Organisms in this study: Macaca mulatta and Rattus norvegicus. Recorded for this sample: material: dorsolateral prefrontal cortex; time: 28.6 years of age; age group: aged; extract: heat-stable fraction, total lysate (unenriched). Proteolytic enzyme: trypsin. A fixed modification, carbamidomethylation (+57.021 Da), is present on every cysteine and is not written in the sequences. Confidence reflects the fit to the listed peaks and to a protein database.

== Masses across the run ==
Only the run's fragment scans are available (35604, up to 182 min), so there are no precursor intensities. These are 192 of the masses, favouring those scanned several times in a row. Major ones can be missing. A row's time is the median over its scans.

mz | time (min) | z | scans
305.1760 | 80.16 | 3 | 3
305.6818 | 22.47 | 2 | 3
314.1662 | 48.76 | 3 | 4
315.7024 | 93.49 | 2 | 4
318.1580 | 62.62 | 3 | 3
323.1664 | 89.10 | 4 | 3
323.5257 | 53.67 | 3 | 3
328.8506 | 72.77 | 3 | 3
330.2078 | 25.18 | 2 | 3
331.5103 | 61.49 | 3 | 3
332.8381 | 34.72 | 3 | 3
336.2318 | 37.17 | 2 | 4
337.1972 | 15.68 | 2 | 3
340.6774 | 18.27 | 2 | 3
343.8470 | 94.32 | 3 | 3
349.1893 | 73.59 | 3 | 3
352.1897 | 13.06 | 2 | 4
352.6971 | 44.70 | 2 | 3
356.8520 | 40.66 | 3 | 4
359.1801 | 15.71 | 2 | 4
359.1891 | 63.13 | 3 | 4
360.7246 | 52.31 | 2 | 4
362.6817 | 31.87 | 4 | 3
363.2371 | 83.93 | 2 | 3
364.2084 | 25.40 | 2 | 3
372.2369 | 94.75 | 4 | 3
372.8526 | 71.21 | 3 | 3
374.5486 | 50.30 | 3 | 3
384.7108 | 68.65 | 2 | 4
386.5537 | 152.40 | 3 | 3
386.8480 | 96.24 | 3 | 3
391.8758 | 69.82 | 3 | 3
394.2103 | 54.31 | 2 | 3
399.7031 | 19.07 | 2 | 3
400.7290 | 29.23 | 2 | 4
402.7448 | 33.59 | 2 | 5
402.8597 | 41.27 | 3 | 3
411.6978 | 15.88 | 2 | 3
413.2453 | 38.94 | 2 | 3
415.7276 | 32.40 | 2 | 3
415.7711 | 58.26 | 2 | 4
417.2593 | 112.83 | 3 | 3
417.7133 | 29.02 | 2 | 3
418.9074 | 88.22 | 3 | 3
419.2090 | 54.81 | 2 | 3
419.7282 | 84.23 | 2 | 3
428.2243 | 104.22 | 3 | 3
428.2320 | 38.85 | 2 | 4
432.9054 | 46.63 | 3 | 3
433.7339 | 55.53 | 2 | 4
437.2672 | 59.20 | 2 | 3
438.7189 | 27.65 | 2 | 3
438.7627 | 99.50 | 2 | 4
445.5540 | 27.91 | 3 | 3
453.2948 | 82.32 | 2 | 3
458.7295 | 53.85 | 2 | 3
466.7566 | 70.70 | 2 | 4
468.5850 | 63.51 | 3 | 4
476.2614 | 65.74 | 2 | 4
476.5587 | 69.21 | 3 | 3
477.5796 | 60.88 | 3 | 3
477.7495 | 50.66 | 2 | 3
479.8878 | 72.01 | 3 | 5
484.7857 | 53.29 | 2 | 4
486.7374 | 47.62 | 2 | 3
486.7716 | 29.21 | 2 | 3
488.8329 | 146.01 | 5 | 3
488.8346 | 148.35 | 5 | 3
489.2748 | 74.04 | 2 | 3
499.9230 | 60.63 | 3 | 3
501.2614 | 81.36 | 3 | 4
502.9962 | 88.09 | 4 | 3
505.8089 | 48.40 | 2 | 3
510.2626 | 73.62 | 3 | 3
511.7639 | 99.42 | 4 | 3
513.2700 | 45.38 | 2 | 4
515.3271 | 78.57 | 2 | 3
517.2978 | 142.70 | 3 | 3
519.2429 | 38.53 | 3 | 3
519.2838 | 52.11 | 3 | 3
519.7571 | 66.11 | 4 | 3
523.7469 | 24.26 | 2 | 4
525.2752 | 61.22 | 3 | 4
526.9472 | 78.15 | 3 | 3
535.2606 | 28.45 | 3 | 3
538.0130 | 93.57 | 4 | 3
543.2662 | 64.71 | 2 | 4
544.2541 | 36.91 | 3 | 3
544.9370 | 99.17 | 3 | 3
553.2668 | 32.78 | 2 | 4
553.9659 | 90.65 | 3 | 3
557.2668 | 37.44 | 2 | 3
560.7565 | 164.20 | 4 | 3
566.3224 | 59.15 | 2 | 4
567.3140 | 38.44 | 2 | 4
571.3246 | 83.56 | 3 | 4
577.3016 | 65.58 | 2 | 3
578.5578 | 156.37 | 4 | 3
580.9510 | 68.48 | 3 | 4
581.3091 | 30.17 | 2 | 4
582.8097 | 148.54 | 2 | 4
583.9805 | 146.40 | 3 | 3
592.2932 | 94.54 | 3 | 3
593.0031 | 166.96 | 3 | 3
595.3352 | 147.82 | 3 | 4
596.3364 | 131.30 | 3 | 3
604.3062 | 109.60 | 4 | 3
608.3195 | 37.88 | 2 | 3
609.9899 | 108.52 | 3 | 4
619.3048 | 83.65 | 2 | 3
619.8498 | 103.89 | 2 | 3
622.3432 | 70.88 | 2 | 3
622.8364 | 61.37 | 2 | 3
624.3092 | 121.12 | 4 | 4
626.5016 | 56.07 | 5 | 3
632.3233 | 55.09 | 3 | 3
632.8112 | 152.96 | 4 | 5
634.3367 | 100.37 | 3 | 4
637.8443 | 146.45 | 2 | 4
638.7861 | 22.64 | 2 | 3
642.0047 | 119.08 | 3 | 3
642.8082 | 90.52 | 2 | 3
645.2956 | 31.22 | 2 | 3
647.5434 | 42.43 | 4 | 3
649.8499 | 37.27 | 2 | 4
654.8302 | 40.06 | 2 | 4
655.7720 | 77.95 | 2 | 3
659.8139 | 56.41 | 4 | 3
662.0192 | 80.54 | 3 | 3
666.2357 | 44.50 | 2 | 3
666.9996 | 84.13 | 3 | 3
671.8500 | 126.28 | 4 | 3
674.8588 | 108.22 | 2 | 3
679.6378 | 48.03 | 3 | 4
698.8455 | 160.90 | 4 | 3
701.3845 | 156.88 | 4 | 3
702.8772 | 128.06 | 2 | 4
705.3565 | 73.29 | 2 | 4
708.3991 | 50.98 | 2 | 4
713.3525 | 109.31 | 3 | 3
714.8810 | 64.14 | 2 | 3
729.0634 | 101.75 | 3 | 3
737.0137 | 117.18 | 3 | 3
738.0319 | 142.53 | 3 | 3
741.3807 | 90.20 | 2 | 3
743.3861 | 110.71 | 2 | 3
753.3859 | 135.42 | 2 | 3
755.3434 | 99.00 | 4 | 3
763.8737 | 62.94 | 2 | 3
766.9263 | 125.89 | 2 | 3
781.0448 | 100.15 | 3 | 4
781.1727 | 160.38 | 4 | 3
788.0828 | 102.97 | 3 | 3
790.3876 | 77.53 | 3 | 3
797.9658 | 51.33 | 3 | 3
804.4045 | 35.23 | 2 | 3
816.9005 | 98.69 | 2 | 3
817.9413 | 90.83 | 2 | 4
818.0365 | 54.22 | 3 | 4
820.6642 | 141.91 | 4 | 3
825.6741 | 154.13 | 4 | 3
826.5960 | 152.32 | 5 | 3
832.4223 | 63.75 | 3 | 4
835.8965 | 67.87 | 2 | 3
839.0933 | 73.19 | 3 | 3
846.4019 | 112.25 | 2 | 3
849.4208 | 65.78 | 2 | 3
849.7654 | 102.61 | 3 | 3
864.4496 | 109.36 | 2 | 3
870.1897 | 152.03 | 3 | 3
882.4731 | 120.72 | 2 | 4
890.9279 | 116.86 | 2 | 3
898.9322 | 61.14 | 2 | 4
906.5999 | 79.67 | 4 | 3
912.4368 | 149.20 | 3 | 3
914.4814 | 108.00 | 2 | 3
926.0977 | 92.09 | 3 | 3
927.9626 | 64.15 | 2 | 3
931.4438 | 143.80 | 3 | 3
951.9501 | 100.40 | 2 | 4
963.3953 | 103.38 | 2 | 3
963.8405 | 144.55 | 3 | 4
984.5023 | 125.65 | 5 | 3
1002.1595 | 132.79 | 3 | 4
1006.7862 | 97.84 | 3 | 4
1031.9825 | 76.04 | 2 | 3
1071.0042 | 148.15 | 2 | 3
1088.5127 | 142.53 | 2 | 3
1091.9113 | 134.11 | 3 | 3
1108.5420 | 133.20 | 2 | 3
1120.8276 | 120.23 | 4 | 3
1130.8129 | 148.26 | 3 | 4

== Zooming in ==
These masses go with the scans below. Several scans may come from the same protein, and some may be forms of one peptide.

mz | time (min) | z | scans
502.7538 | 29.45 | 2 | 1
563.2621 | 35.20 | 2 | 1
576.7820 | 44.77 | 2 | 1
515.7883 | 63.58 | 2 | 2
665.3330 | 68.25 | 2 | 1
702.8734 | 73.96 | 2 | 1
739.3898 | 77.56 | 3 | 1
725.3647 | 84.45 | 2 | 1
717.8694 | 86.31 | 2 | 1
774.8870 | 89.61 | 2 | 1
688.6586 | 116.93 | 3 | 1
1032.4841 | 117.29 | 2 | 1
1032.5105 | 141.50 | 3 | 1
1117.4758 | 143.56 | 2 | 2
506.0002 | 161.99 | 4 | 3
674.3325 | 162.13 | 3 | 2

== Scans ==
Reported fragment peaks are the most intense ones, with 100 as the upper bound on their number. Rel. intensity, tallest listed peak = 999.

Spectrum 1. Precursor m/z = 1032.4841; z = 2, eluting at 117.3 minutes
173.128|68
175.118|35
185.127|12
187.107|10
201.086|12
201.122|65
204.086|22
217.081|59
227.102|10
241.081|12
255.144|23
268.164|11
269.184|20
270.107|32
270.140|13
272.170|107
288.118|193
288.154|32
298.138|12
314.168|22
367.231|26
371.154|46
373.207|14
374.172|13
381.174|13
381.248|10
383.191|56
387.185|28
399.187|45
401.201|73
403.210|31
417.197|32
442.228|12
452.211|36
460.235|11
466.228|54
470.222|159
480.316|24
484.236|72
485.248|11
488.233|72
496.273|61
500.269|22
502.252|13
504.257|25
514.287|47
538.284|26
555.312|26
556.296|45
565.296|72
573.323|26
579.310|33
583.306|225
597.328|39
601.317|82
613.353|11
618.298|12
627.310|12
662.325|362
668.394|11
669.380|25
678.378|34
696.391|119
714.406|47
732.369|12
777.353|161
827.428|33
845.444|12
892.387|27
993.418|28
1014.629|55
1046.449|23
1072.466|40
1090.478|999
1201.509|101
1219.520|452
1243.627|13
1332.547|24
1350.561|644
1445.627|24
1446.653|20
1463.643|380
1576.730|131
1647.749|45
Labelled peaks:
* 175.118 = y1
* 272.170 = y2
* 403.210 = y3
* 504.257 = y4
* 662.325 = y6
* 777.353 = y7
* 892.387 = y8
* 993.418 = y9
* 1090.478 = y10
* 1219.520 = y11
* 1350.561 = y12
* 1463.643 = y13
* 1576.730 = y14
* 201.122 = b2
* 288.154 = b3
* 417.197 = b4
* 488.233 = b5
* 601.317 = b6
* 714.406 = b7
* 845.444 = b8
* 255.144 = y2-NH3
* 1072.466 = y10-H2O
* 1201.509 = y11-H2O
* 1332.547 = y12-H2O
* 1445.627 = y13-H2O
* 399.187 = b4-H2O
* 470.222 = b5-H2O
* 583.306 = b6-H2O
* 696.391 = b7-H2O
* 827.428 = b8-H2O
* 173.128 = a2
* 460.235 = a5
* 573.323 = a6
* 185.127 = int AL
* 187.107 = int VS
* 201.086 = int EA
* 217.081 = int SE
* 227.102 = int EP
* 270.107 = int SEA-H2O
* 288.118 = int SEA
* 314.168 = int EAL
* 374.172 = int LME
* 387.185 = int VSEA
* 401.201 = int SEAL
Proposed sequence: TVSEALLMEPTDDGTTMPR (confident)
Protein: SPARC-like protein 1 (SPARCL1, F6R2E7)

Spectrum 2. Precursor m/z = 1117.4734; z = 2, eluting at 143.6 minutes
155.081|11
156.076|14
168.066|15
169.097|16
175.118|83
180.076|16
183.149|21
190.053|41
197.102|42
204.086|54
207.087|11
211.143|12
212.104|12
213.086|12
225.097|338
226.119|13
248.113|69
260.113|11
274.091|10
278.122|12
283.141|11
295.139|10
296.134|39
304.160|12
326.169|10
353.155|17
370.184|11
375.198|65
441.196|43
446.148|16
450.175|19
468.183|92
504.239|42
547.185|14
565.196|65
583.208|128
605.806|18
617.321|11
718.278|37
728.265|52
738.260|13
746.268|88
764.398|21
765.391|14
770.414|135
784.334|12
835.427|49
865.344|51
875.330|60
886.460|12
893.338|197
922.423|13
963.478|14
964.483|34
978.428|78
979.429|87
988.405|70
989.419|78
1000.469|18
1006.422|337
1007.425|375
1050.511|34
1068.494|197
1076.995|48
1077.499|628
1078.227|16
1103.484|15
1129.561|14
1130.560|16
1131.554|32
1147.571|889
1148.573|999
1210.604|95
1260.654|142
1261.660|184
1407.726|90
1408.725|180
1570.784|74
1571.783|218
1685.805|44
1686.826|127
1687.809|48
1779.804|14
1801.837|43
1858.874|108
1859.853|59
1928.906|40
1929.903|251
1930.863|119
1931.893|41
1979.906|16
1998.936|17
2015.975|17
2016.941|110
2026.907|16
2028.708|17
Labelled peaks:
* 175.118 = y1
* 304.160 = y2
* 375.198 = y3
* 504.239 = y4
* 617.321 = y5
* 835.427 = y7
* 963.478 = y8
* 225.097 = b2
* 296.134 = b3
* 353.155 = b4
* 468.183 = b5
* 583.208 = b6
* 746.268 = b7
* 893.338 = b8
* 1006.422 = b9
* 1129.561 = y10-H3PO4
* 207.087 = b2-H2O
* 278.122 = b3-H2O
* 450.175 = b5-H2O
* 565.196 = b6-H2O
* 728.265 = b7-H2O
* 875.330 = b8-H2O
* 988.405 = b9-H2O
* 197.102 = a2
* 718.278 = a7
* 865.344 = a8
* 978.428 = a9
* 964.483 = y8 M+1
* 979.429 = a9 M+1
* 1007.425 = b9 M+1
* 1130.560 = y10-H3PO4 M+1
Proposed sequence: HSAGDDYFIPS(+79.97)QAFLEAER isolated at M+1 (fairly confident)
Protein: SPARC-like protein 1 (SPARCL1, F6R2E7)

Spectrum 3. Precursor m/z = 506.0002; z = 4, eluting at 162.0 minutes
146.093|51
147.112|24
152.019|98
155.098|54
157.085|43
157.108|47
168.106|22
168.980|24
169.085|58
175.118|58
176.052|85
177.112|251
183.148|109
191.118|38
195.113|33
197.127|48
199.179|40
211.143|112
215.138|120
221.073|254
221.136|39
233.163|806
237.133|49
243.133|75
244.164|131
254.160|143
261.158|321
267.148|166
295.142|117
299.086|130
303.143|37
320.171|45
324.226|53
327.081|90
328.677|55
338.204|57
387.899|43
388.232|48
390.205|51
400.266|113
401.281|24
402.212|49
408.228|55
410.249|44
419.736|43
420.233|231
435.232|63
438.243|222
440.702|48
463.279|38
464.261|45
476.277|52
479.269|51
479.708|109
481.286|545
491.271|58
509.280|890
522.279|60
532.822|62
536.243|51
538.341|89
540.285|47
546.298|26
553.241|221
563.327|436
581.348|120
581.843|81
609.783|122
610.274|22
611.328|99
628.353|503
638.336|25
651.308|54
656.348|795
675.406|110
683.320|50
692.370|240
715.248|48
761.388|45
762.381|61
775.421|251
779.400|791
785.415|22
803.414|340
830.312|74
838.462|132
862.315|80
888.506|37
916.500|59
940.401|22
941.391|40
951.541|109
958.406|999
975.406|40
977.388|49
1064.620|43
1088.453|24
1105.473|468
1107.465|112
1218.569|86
Labelled peaks:
* 175.118 = y1
* 977.388 = y7
* 1105.473 = y8
* 553.241 = y8^2
* 1218.569 = y9
* 609.783 = y9^2
* 261.158 = b2
* 803.414 = b7
* 916.500 = b8
* 157.108 = y1-H2O
* 1088.453 = y8-NH3
* 785.415 = b7-H2O
* 233.163 = a2
Proposed sequence: FLLENSVLKMEY(+79.97)AEVR (fairly confident)
Protein: Geranylgeranyl transferase type-2 subunit alpha (RABGGTA, A0A5F8AEW9)

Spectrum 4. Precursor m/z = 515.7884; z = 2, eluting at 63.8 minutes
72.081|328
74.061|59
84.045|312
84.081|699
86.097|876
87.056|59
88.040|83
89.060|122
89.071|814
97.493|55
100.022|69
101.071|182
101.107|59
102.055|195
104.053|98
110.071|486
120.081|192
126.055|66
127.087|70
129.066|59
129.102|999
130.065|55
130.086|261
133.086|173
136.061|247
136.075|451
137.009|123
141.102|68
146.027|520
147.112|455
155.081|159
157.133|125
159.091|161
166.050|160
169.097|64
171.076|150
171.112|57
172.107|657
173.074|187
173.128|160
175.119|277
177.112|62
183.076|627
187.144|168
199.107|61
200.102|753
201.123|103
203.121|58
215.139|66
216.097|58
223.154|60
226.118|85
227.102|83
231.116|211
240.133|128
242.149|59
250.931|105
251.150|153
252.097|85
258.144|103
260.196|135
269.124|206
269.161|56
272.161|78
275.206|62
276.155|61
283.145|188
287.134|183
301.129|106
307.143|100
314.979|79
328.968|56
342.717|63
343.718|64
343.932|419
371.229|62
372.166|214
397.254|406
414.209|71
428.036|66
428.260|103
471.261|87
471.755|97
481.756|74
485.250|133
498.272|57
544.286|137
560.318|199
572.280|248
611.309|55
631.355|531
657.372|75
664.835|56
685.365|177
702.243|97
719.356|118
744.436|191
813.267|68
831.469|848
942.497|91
Labelled peaks:
* 147.112 = y1
* 260.196 = y2
* 397.254 = y3
* 560.318 = y4
* 631.355 = y5
* 744.436 = y6
* 831.469 = y7
* 200.102 = b2
* 287.134 = b3
* 129.102 = y1-H2O
* 130.086 = y1-NH3
* 942.497 = y8-NH3
* 471.755 = y8-NH3^2
* 183.076 = b2-NH3
* 269.124 = b3-H2O
* 172.107 = a2
* 272.161 = int SIA
* 372.166 = int AYH
* 485.250 = int IAYH
* 84.045 = Imm-Q-NH3
* 84.081 = Imm-K-NH3
* 86.097 = Imm-L/I
* 101.071 = Imm-Q
* 101.107 = Imm-K
* 110.071 = Imm-H
* 136.075 = Imm-Y
Proposed sequence: AQSIAYHLK (confident)
Protein: SPARC-like protein 1 (SPARCL1, F6R2E7)

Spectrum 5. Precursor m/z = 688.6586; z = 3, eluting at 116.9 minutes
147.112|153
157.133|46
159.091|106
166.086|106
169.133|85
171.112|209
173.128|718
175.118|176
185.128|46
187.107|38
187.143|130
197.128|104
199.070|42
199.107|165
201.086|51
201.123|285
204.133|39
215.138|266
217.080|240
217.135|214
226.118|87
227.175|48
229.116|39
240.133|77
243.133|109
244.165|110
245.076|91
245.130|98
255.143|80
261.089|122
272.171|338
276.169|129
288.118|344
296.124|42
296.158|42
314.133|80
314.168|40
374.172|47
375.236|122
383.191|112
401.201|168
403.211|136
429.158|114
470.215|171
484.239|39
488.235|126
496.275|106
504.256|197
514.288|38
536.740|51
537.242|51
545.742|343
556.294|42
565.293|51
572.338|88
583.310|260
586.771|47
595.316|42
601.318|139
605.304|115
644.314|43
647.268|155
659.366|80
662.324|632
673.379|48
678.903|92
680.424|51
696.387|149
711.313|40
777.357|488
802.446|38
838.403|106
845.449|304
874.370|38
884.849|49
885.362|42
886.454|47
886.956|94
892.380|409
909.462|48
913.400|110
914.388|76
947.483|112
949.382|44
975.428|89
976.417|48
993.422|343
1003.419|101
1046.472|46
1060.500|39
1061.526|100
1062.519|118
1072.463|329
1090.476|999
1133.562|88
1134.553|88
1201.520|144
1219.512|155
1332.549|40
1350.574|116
Same neutral mass as scan 1, in a different charge state and at about the same time. The peaks in common include that scan's y4, y6, y7, y8, y9, y10, y11 and y12.
Labelled peaks:
* 175.118 = y1
* 272.171 = y2
* 403.211 = y3
* 504.256 = y4
* 605.304 = y5
* 662.324 = y6
* 777.357 = y7
* 892.380 = y8
* 993.422 = y9
* 1090.476 = y10
* 545.742 = y10^2
* 1219.512 = y11
* 1350.574 = y12
* 201.123 = b2
* 488.235 = b5
* 601.318 = b6
* 845.449 = b8
* 255.143 = y2-NH3
* 644.314 = y6-H2O
* 874.370 = y8-H2O
* 975.428 = y9-H2O
* 976.417 = y9-NH3
* 1072.463 = y10-H2O
* 536.740 = y10-H2O^2
* 537.242 = y10-NH3^2
* 1201.520 = y11-H2O
* 1332.549 = y12-H2O
* 583.310 = b6-H2O
* 696.387 = b7-H2O
* 173.128 = a2
* 157.133 = int AL-CO
* 171.112 = int PT-CO
* 185.128 = int AL
* 187.107 = int VS
* 199.070 = int SE-H2O
* 199.107 = int PT
* 201.086 = int EA
* 217.080 = int SE
* 217.135 = int LM-CO
* 227.175 = int LL
* 245.130 = int LM
* 261.089 = int ME
* 288.118 = int SEA
* 296.124 = int PTD-H2O
* 296.158 = int EAL-H2O
* 314.133 = int PTD
* 314.168 = int EAL
* 374.172 = int LME
* 401.201 = int SEAL
* 429.158 = int PTDD
Proposed sequence: TVSEALLMEPTDDGTTMPR (confident)
Protein: SPARC-like protein 1 (SPARCL1, F6R2E7)

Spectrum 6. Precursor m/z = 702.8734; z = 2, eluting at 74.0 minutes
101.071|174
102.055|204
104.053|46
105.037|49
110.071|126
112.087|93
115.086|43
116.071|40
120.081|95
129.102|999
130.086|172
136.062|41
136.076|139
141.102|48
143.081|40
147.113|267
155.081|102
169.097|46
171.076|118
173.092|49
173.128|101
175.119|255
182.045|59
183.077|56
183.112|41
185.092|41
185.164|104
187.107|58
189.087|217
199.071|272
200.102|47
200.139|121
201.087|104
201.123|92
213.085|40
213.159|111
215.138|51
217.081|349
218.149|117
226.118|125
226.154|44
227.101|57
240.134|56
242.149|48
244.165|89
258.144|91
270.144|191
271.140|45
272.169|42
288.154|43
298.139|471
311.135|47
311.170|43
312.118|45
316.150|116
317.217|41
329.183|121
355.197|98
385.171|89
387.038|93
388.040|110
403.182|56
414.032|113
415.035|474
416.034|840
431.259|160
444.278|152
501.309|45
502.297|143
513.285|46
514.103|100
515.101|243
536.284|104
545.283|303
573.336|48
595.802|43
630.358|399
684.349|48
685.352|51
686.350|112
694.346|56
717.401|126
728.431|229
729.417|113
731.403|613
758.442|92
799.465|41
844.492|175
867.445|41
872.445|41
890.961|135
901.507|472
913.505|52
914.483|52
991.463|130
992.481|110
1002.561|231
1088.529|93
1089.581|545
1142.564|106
Labelled peaks:
* 147.113 = y1
* 218.149 = y2
* 317.217 = y3
* 431.259 = y4
* 502.297 = y5
* 573.336 = y6
* 630.358 = y7
* 731.403 = y8
* 844.492 = y9
* 901.507 = y10
* 1002.561 = y11
* 1089.581 = y12
* 217.081 = b2
* 316.150 = b3
* 403.182 = b4
* 1088.529 = b12
* 129.102 = y1-H2O
* 130.086 = y1-NH3
* 200.139 = y2-H2O
* 201.123 = y2-NH3
* 199.071 = b2-H2O
* 298.139 = b3-H2O
* 385.171 = b4-H2O
* 189.087 = a2
* 288.154 = a3
* 200.102 = int GAA
* 329.183 = int GLTG
Proposed sequence: DTVSTGLTGAANVAK (confident)
Protein: Perilipin 4 (PLIN4, F7FM35)

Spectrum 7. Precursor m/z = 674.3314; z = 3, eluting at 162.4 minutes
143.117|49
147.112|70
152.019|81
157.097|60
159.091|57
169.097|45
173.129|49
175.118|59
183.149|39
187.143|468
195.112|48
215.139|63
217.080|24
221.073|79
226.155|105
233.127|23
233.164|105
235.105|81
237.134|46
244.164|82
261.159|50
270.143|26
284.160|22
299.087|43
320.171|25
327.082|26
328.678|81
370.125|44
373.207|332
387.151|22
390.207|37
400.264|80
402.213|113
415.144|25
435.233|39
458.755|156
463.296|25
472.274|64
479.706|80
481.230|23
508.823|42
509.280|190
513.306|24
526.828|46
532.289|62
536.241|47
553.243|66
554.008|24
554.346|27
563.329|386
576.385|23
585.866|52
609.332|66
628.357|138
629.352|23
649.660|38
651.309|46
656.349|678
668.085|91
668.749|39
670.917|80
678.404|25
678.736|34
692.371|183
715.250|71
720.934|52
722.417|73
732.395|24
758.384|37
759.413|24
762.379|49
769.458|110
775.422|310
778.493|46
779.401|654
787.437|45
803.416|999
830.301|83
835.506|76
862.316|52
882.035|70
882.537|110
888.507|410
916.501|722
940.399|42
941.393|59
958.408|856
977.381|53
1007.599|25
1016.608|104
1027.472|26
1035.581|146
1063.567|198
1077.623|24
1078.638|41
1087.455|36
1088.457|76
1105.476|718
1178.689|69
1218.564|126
Same neutral mass as scan 3, at another charge and at about the same time. Recurring here: that scan's b2, b7, b8, y1, y7, y8, y8^2 and y9.
Labelled peaks:
* 175.118 = y1
* 977.381 = y7
* 1105.476 = y8
* 553.243 = y8^2
* 1218.564 = y9
* 261.159 = b2
* 803.416 = b7
* 916.501 = b8
* 1087.455 = y8-H2O
* 1088.457 = y8-NH3
* 233.164 = a2
Proposed sequence: FLLENSVLKMEY(+79.97)AEVR (leaning)
Protein: Geranylgeranyl transferase type-2 subunit alpha (RABGGTA, A0A5F8AEW9), if the peptide is right

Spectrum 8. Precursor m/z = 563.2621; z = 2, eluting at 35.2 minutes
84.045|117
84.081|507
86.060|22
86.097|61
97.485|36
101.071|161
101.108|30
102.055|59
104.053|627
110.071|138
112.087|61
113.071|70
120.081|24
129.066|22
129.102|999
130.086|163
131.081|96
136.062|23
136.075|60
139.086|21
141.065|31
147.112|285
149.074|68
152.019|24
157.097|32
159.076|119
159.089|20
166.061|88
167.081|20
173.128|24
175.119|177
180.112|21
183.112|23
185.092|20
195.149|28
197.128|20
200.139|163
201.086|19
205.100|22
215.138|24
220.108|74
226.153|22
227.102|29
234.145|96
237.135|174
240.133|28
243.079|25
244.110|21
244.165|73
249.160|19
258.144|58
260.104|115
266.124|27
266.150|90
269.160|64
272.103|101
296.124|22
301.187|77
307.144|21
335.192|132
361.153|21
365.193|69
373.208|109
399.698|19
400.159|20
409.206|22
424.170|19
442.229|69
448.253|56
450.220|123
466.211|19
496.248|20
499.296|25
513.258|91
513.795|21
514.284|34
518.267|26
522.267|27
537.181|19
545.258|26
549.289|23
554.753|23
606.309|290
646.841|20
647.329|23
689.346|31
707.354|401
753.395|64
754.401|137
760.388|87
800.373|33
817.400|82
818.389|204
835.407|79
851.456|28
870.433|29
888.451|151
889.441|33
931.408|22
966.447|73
Labelled peaks:
* 147.112 = y1
* 234.145 = y2
* 335.192 = y3
* 450.220 = y4
* 549.289 = y5
* 606.309 = y6
* 707.354 = y7
* 835.407 = y8
* 966.447 = y9
* 159.076 = b2
* 129.102 = y1-H2O
* 130.086 = y1-NH3
* 689.346 = y7-H2O
* 817.400 = y8-H2O
* 818.389 = y8-NH3
* 409.206 = y8-H2O^2
* 141.065 = b2-H2O
* 272.103 = b3-H2O
* 400.159 = b4-H2O
* 131.081 = a2
* 240.133 = int TGV-H2O
* 258.144 = int TGV
* 361.153 = int TMQ
* 84.045 = Imm-Q-NH3
* 84.081 = Imm-K-NH3
* 101.071 = Imm-Q
* 101.108 = Imm-K
* 104.053 = Imm-M
Proposed sequence: GTMQTGVDTSK isolated at M+1 (fairly confident)
Protein: Perilipin 4 (PLIN4, F7FM35)

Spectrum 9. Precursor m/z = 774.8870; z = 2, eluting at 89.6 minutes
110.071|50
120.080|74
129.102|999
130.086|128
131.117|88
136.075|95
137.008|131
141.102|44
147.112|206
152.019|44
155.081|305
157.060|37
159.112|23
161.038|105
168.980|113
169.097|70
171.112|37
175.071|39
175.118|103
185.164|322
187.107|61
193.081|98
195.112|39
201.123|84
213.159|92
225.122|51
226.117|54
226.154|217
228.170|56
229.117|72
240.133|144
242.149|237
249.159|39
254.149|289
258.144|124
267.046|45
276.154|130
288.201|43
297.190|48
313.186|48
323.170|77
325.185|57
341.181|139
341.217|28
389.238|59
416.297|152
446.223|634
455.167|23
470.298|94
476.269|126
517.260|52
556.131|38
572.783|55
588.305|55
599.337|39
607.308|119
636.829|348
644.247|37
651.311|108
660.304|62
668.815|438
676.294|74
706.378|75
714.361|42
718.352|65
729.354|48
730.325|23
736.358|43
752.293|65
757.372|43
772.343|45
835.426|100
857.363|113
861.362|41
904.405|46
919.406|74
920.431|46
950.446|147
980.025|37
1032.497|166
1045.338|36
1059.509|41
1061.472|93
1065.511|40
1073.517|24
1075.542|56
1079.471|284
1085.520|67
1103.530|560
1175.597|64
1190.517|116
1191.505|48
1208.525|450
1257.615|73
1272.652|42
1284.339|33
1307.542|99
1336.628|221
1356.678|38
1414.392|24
Labelled peaks:
* 193.081 = y2
* 446.223 = y5
* 517.260 = y6
* 226.154 = b2
* 313.186 = b3
* 772.343 = b7
* 919.406 = b8
* 1032.497 = b9
* 1103.530 = b10
* 1257.615 = b12
* 1356.678 = b13
* 175.071 = y2-H2O
* 1085.520 = b10-H2O
* 1075.542 = a10
* 120.080 = Imm-F
Proposed sequence: KPSENTDFLAPGVSS (fairly confident)
Protein: SPARC-like protein 1 (SPARCL1, F6R2E7)
Probably co-isolated: LVKEEDEVMSLEK [z=2] - y1 147.112, b2 213.159, y2 276.154, y3 389.238, b4 470.298, y4 476.269, b5 599.337, y5 607.308, y6 706.378, b6 714.361, y8 950.446, b9 1073.517, y10 1208.525, y11 1336.628

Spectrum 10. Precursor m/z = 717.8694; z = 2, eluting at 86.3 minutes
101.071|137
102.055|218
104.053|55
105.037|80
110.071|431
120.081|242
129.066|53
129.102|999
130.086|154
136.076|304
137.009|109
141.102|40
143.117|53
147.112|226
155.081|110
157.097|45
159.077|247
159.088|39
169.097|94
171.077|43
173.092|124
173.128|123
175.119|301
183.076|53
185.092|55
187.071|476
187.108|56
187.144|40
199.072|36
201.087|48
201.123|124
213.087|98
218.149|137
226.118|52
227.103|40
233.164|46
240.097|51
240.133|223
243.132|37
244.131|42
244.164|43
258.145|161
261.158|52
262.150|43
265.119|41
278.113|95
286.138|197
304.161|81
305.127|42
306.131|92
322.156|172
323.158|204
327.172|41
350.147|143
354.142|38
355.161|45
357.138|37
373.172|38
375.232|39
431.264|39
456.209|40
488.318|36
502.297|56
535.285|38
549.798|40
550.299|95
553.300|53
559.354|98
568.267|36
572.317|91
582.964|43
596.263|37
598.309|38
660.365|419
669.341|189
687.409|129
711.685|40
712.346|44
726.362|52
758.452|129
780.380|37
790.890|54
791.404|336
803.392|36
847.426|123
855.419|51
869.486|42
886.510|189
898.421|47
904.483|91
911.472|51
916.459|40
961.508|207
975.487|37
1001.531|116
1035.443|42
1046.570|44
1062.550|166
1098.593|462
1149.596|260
Labelled peaks:
* 147.112 = y1
* 218.149 = y2
* 431.264 = y4
* 502.297 = y5
* 660.365 = y7
* 791.404 = y8
* 904.483 = y9
* 961.508 = y10
* 1062.550 = y11
* 1149.596 = y12
* 187.071 = b2
* 286.138 = b3
* 373.172 = b4
* 129.102 = y1-H2O
* 130.086 = y1-NH3
* 201.123 = y2-NH3
* 355.161 = b4-H2O
* 456.209 = b5-H2O
* 159.077 = a2
* 258.145 = a3
* 104.053 = Imm-M
Proposed sequence: DAVSTGLMGTANVAK (confident)
Protein: Perilipin 4 (PLIN4, F7FM35)
Probably co-isolated: EAEKLESEHPDQAQAILSR [z=3] - y1 175.119, b2 201.087, y2 262.150, y3 375.232, y4 488.318, y5 559.354, y6 687.409, y7 758.452, y8 886.510, y9 1001.531, y10 1098.593

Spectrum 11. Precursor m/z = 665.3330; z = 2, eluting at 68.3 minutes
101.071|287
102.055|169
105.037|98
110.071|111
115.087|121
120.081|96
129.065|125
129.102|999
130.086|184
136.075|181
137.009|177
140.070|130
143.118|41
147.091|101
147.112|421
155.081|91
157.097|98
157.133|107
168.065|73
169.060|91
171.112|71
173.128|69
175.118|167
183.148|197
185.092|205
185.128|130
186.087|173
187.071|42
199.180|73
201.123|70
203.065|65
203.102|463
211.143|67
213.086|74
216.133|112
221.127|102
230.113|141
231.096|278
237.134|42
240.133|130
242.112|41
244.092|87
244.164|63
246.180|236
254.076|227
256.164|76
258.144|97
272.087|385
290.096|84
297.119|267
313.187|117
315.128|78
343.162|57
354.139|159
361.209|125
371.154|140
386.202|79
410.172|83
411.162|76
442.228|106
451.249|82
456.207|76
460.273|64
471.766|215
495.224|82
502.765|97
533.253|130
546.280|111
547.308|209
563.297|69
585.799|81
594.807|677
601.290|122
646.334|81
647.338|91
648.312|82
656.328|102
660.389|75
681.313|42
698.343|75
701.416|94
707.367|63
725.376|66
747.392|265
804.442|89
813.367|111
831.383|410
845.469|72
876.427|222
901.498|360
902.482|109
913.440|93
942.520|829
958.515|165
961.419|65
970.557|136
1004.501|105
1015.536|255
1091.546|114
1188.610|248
Labelled peaks:
* 147.112 = y1
* 246.180 = y2
* 361.209 = y3
* 460.273 = y4
* 547.308 = y5
* 660.389 = y6
* 804.442 = y8
* 901.498 = y9
* 451.249 = y9^2
* 958.515 = y10
* 1015.536 = y11
* 187.071 = b2
* 315.128 = b3
* 129.102 = y1-H2O
* 130.086 = y1-NH3
* 563.297 = y12-H2O^2
* 169.060 = b2-H2O
* 297.119 = b3-H2O
* 354.139 = b4-H2O
* 411.162 = b5-H2O
* 102.055 = a1
* 656.328 = parent-H2O^2
* 240.133 = int GSI-H2O
* 242.112 = int PGS
* 258.144 = int GSI
* 442.228 = int PGSIS
* 101.071 = Imm-Q
Proposed sequence: EGQGGPGSISVDVK (confident)
Protein: Synemin (SYNM, F7C3M5)

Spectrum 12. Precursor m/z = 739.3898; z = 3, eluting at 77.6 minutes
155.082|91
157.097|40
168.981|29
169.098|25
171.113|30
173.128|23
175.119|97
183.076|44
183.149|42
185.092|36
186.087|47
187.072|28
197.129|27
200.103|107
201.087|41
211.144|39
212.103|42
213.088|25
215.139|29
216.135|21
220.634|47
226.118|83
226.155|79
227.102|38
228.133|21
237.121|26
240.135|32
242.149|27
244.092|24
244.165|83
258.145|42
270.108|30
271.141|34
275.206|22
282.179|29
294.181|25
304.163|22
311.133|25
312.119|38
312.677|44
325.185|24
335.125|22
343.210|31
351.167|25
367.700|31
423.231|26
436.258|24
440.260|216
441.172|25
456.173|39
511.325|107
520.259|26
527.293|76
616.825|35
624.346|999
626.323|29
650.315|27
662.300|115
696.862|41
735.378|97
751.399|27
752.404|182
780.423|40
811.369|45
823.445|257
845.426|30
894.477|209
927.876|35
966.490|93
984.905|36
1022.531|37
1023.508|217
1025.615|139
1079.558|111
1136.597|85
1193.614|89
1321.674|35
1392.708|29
Labelled peaks:
* 175.119 = y1
* 343.210 = y3
* 440.260 = y4
* 220.634 = y4^2
* 527.293 = y5
* 624.346 = y6
* 312.677 = y6^2
* 752.404 = y7
* 823.445 = y8
* 894.477 = y9
* 1022.531 = y10
* 1079.558 = y11
* 226.155 = b2
* 511.325 = b5
* 780.423 = b8
* 966.490 = b10
* 1023.508 = b11
* 1136.597 = b12
* 1193.614 = b13
* 1321.674 = b14
* 1392.708 = b15
* 696.862 = b15^2
* 423.231 = y4-NH3
* 304.163 = y6-NH3^2
* 735.378 = y7-NH3
* 367.700 = y7-H2O^2
* 616.825 = y13-NH3^2
* 155.082 = int PG
* 157.097 = int PS-CO
* 169.098 = int AP
* 171.113 = int GL
* 183.149 = int PL-CO
* 185.092 = int PS
* 186.087 = int GQ
* 187.072 = int GE
* 197.129 = int LT-H2O
* 200.103 = int QA
* 211.144 = int PL
* 215.139 = int LT
* 226.118 = int QP
* 228.133 = int GLG
* 244.092 = int GEG
* 270.108 = int PGD
* 271.141 = int QAA
* 456.173 = int PGDGE
Proposed sequence: KPLTAPGDGEGLGQAAQPSPPAR isolated at M+1 (confident)
Protein: Centrosomal protein 170B (CEP170B, A0A5F8ASP4)

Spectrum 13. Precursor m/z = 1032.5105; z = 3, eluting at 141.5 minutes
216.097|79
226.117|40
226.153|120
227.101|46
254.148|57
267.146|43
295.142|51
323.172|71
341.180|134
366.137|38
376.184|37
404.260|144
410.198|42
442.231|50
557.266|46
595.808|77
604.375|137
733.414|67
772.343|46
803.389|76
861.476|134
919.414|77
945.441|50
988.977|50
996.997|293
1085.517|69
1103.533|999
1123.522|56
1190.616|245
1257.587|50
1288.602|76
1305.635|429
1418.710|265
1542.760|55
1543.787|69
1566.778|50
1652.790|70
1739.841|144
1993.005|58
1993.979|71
Relative to scan 9, this peptide measures about 1546.75 Da heavier. The peaks in common include that scan's b2, b7, b8, b10 and b12. Moved by the same mass: that scan's y2 to 1739.841 (y15 here), y5 to 1993.005 (y18 here).
Labelled peaks:
* 404.260 = y3
* 604.375 = y5
* 733.414 = y6
* 861.476 = y7
* 1190.616 = y10
* 595.808 = y10^2
* 1305.635 = y11
* 1418.710 = y12
* 1739.841 = y15
* 1993.005 = y18
* 226.153 = b2
* 442.231 = b4
* 772.343 = b7
* 919.414 = b8
* 1103.533 = b10
* 1257.587 = b12
* 996.997 = b19^2
* 1288.602 = y11-NH3
* 1085.517 = b10-H2O
* 216.097 = int NT
* 226.117 = int APG
* 254.148 = int PGV
* 341.180 = int PGVS
* 376.184 = int DFL
Proposed sequence: KPSENTDFLAPGVSSFIDSNQQESITKR (confident)
Protein: SPARC-like protein 1 (SPARCL1, F6R2E7)

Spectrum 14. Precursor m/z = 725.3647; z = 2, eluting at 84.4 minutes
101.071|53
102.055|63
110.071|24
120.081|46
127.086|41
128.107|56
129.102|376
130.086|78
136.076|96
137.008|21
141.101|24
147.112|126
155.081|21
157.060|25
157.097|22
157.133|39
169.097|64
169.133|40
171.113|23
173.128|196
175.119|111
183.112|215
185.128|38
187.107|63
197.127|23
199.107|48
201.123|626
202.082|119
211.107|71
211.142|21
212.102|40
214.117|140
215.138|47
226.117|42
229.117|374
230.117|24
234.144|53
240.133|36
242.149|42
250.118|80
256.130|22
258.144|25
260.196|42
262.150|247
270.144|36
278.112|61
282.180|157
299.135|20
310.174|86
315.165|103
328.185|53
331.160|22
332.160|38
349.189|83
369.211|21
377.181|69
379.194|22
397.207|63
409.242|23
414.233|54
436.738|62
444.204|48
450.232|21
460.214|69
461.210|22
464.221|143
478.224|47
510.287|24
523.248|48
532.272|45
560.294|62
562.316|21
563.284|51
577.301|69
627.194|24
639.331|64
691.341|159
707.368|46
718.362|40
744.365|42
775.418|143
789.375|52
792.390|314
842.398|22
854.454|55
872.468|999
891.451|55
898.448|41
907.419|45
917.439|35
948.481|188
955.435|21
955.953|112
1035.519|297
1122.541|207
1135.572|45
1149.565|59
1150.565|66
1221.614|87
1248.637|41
Labelled peaks:
* 147.112 = y1
* 349.189 = y3
* 563.284 = y5
* 691.341 = y7
* 792.390 = y8
* 891.451 = y9
* 948.481 = y10
* 1035.519 = y11
* 1122.541 = y12
* 1221.614 = y13
* 229.117 = b2
* 328.185 = b3
* 129.102 = y1-H2O
* 130.086 = y1-NH3
* 332.160 = y3-NH3
* 211.107 = b2-H2O
* 310.174 = b3-H2O
* 397.207 = b4-H2O
* 102.055 = a1
* 201.123 = a2
* 240.133 = int GVT-H2O
* 258.144 = int GVT
* 315.165 = int GVTG
* 331.160 = int VSSG
Proposed sequence: EVVSSGVTGAVDMAK (confident)
Protein: Perilipin 4 (PLIN4, F7FM35)

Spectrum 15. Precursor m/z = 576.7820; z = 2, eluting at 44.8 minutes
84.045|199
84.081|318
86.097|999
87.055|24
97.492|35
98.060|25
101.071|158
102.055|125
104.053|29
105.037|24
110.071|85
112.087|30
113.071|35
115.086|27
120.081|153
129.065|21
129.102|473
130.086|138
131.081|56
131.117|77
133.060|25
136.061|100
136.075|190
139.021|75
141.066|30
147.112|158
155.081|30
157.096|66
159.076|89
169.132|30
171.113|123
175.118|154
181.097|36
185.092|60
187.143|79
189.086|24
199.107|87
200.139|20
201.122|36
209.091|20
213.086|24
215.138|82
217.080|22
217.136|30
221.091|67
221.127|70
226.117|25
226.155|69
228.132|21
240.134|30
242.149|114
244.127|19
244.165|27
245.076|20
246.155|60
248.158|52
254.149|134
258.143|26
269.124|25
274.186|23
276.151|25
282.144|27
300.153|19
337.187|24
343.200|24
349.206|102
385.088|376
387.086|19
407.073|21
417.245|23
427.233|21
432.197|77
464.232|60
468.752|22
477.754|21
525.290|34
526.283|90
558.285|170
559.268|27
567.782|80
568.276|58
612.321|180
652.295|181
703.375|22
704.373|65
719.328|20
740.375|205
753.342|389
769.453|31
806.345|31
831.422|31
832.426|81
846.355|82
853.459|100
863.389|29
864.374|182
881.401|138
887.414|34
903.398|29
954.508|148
Labelled peaks:
* 147.112 = y1
* 248.158 = y2
* 349.206 = y3
* 464.232 = y4
* 652.295 = y6
* 753.342 = y7
* 881.401 = y8
* 159.076 = b2
* 558.285 = b6
* 129.102 = y1-H2O
* 130.086 = y1-NH3
* 863.389 = y8-H2O
* 864.374 = y8-NH3
* 432.197 = y8-H2O^2
* 141.066 = b2-H2O
* 254.149 = b3-H2O
* 131.081 = a2
* 244.165 = a3
* 84.045 = Imm-Q-NH3
* 84.081 = Imm-K-NH3
* 86.097 = Imm-L/I
* 101.071 = Imm-Q
* 104.053 = Imm-M
Proposed sequence: GTIQTGMDTTK (confident)
Protein: Perilipin 4 (PLIN4, F7FM35)
Probably co-isolated: TPTLQSHNVR [z=2] - y1 175.118, b2 199.107, y2 274.186, b3 300.153, y4 525.290, y5 612.321, y6 740.375, y7 853.459, y8 954.508

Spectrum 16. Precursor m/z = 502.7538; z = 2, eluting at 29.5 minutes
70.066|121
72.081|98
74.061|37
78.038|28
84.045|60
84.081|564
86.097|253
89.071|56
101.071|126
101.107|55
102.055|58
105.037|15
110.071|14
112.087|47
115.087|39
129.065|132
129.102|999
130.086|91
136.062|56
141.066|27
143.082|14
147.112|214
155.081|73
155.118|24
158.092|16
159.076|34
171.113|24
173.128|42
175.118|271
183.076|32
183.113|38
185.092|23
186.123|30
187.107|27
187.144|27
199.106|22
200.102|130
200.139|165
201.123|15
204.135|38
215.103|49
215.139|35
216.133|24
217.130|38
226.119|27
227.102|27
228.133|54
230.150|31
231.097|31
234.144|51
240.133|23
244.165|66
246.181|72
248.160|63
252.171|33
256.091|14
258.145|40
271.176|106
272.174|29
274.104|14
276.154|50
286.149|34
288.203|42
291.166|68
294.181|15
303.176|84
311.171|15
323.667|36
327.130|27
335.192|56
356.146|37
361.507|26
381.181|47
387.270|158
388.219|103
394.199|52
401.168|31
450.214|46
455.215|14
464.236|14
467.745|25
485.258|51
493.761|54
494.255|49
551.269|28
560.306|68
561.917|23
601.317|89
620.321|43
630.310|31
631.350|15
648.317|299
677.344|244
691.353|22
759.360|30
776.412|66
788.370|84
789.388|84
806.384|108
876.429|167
Labelled peaks:
* 147.112 = y1
* 234.144 = y2
* 335.192 = y3
* 450.214 = y4
* 620.321 = y6
* 677.344 = y7
* 876.429 = y9
* 129.065 = b2
* 200.102 = b3
* 129.102 = y1-H2O
* 130.086 = y1-NH3
* 216.133 = y2-H2O
* 788.370 = y8-NH3
* 394.199 = y8-H2O^2
* 101.071 = a2
* 228.133 = int GGL
* 74.061 = Imm-T
* 84.045 = Imm-Q-NH3
* 84.081 = Imm-K-NH3
* 86.097 = Imm-L/I
* 101.107 = Imm-K
Proposed sequence: GAAQGGLDTSK (confident)
Protein: Perilipin 4 (PLIN4, F7FM35)

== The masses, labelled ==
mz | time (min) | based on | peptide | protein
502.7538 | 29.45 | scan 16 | GAAQGGLDTSK | PLIN4
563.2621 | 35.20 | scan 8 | GTMQTGVDTSK isolated at M+1 | PLIN4
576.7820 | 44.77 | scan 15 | GTIQTGMDTTK | PLIN4
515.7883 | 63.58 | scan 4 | AQSIAYHLK | SPARCL1
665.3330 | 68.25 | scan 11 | EGQGGPGSISVDVK | SYNM
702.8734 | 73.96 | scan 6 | DTVSTGLTGAANVAK | PLIN4
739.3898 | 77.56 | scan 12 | KPLTAPGDGEGLGQAAQPSPPAR isolated at M+1 | CEP170B
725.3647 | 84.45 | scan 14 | EVVSSGVTGAVDMAK | PLIN4
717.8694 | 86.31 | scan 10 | DAVSTGLMGTANVAK | PLIN4
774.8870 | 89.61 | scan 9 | KPSENTDFLAPGVSS | SPARCL1
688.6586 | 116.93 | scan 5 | TVSEALLMEPTDDGTTMPR | SPARCL1
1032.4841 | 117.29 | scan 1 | TVSEALLMEPTDDGTTMPR | SPARCL1
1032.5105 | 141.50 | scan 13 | KPSENTDFLAPGVSSFIDSNQQESITKR | SPARCL1
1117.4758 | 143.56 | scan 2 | HSAGDDYFIPS(+79.97)QAFLEAER isolated at M+1 | SPARCL1
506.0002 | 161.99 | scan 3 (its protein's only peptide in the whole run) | FLLENSVLKMEY(+79.97)AEVR | RABGGTA (rests on one peptide)
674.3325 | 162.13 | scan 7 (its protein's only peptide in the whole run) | FLLENSVLKMEY(+79.97)AEVR (uncertain) | RABGGTA, if the peptide is right (rests on one peptide)

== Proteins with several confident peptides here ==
- Scans 1, 2, 4, 5, 9 and 13: 5 peptides of SPARC-like protein 1 (SPARCL1, F6R2E7). These scans cover residues 133-160, 316-334 and 352-379 of its 673 residues.
- Scans 6, 8, 10, 14, 15 and 16: 6 peptides of Perilipin 4 (PLIN4, F7FM35). These scans cover residues 138-163, 384-394, 435-449, 616-630 and 928-938 of its 1349 residues.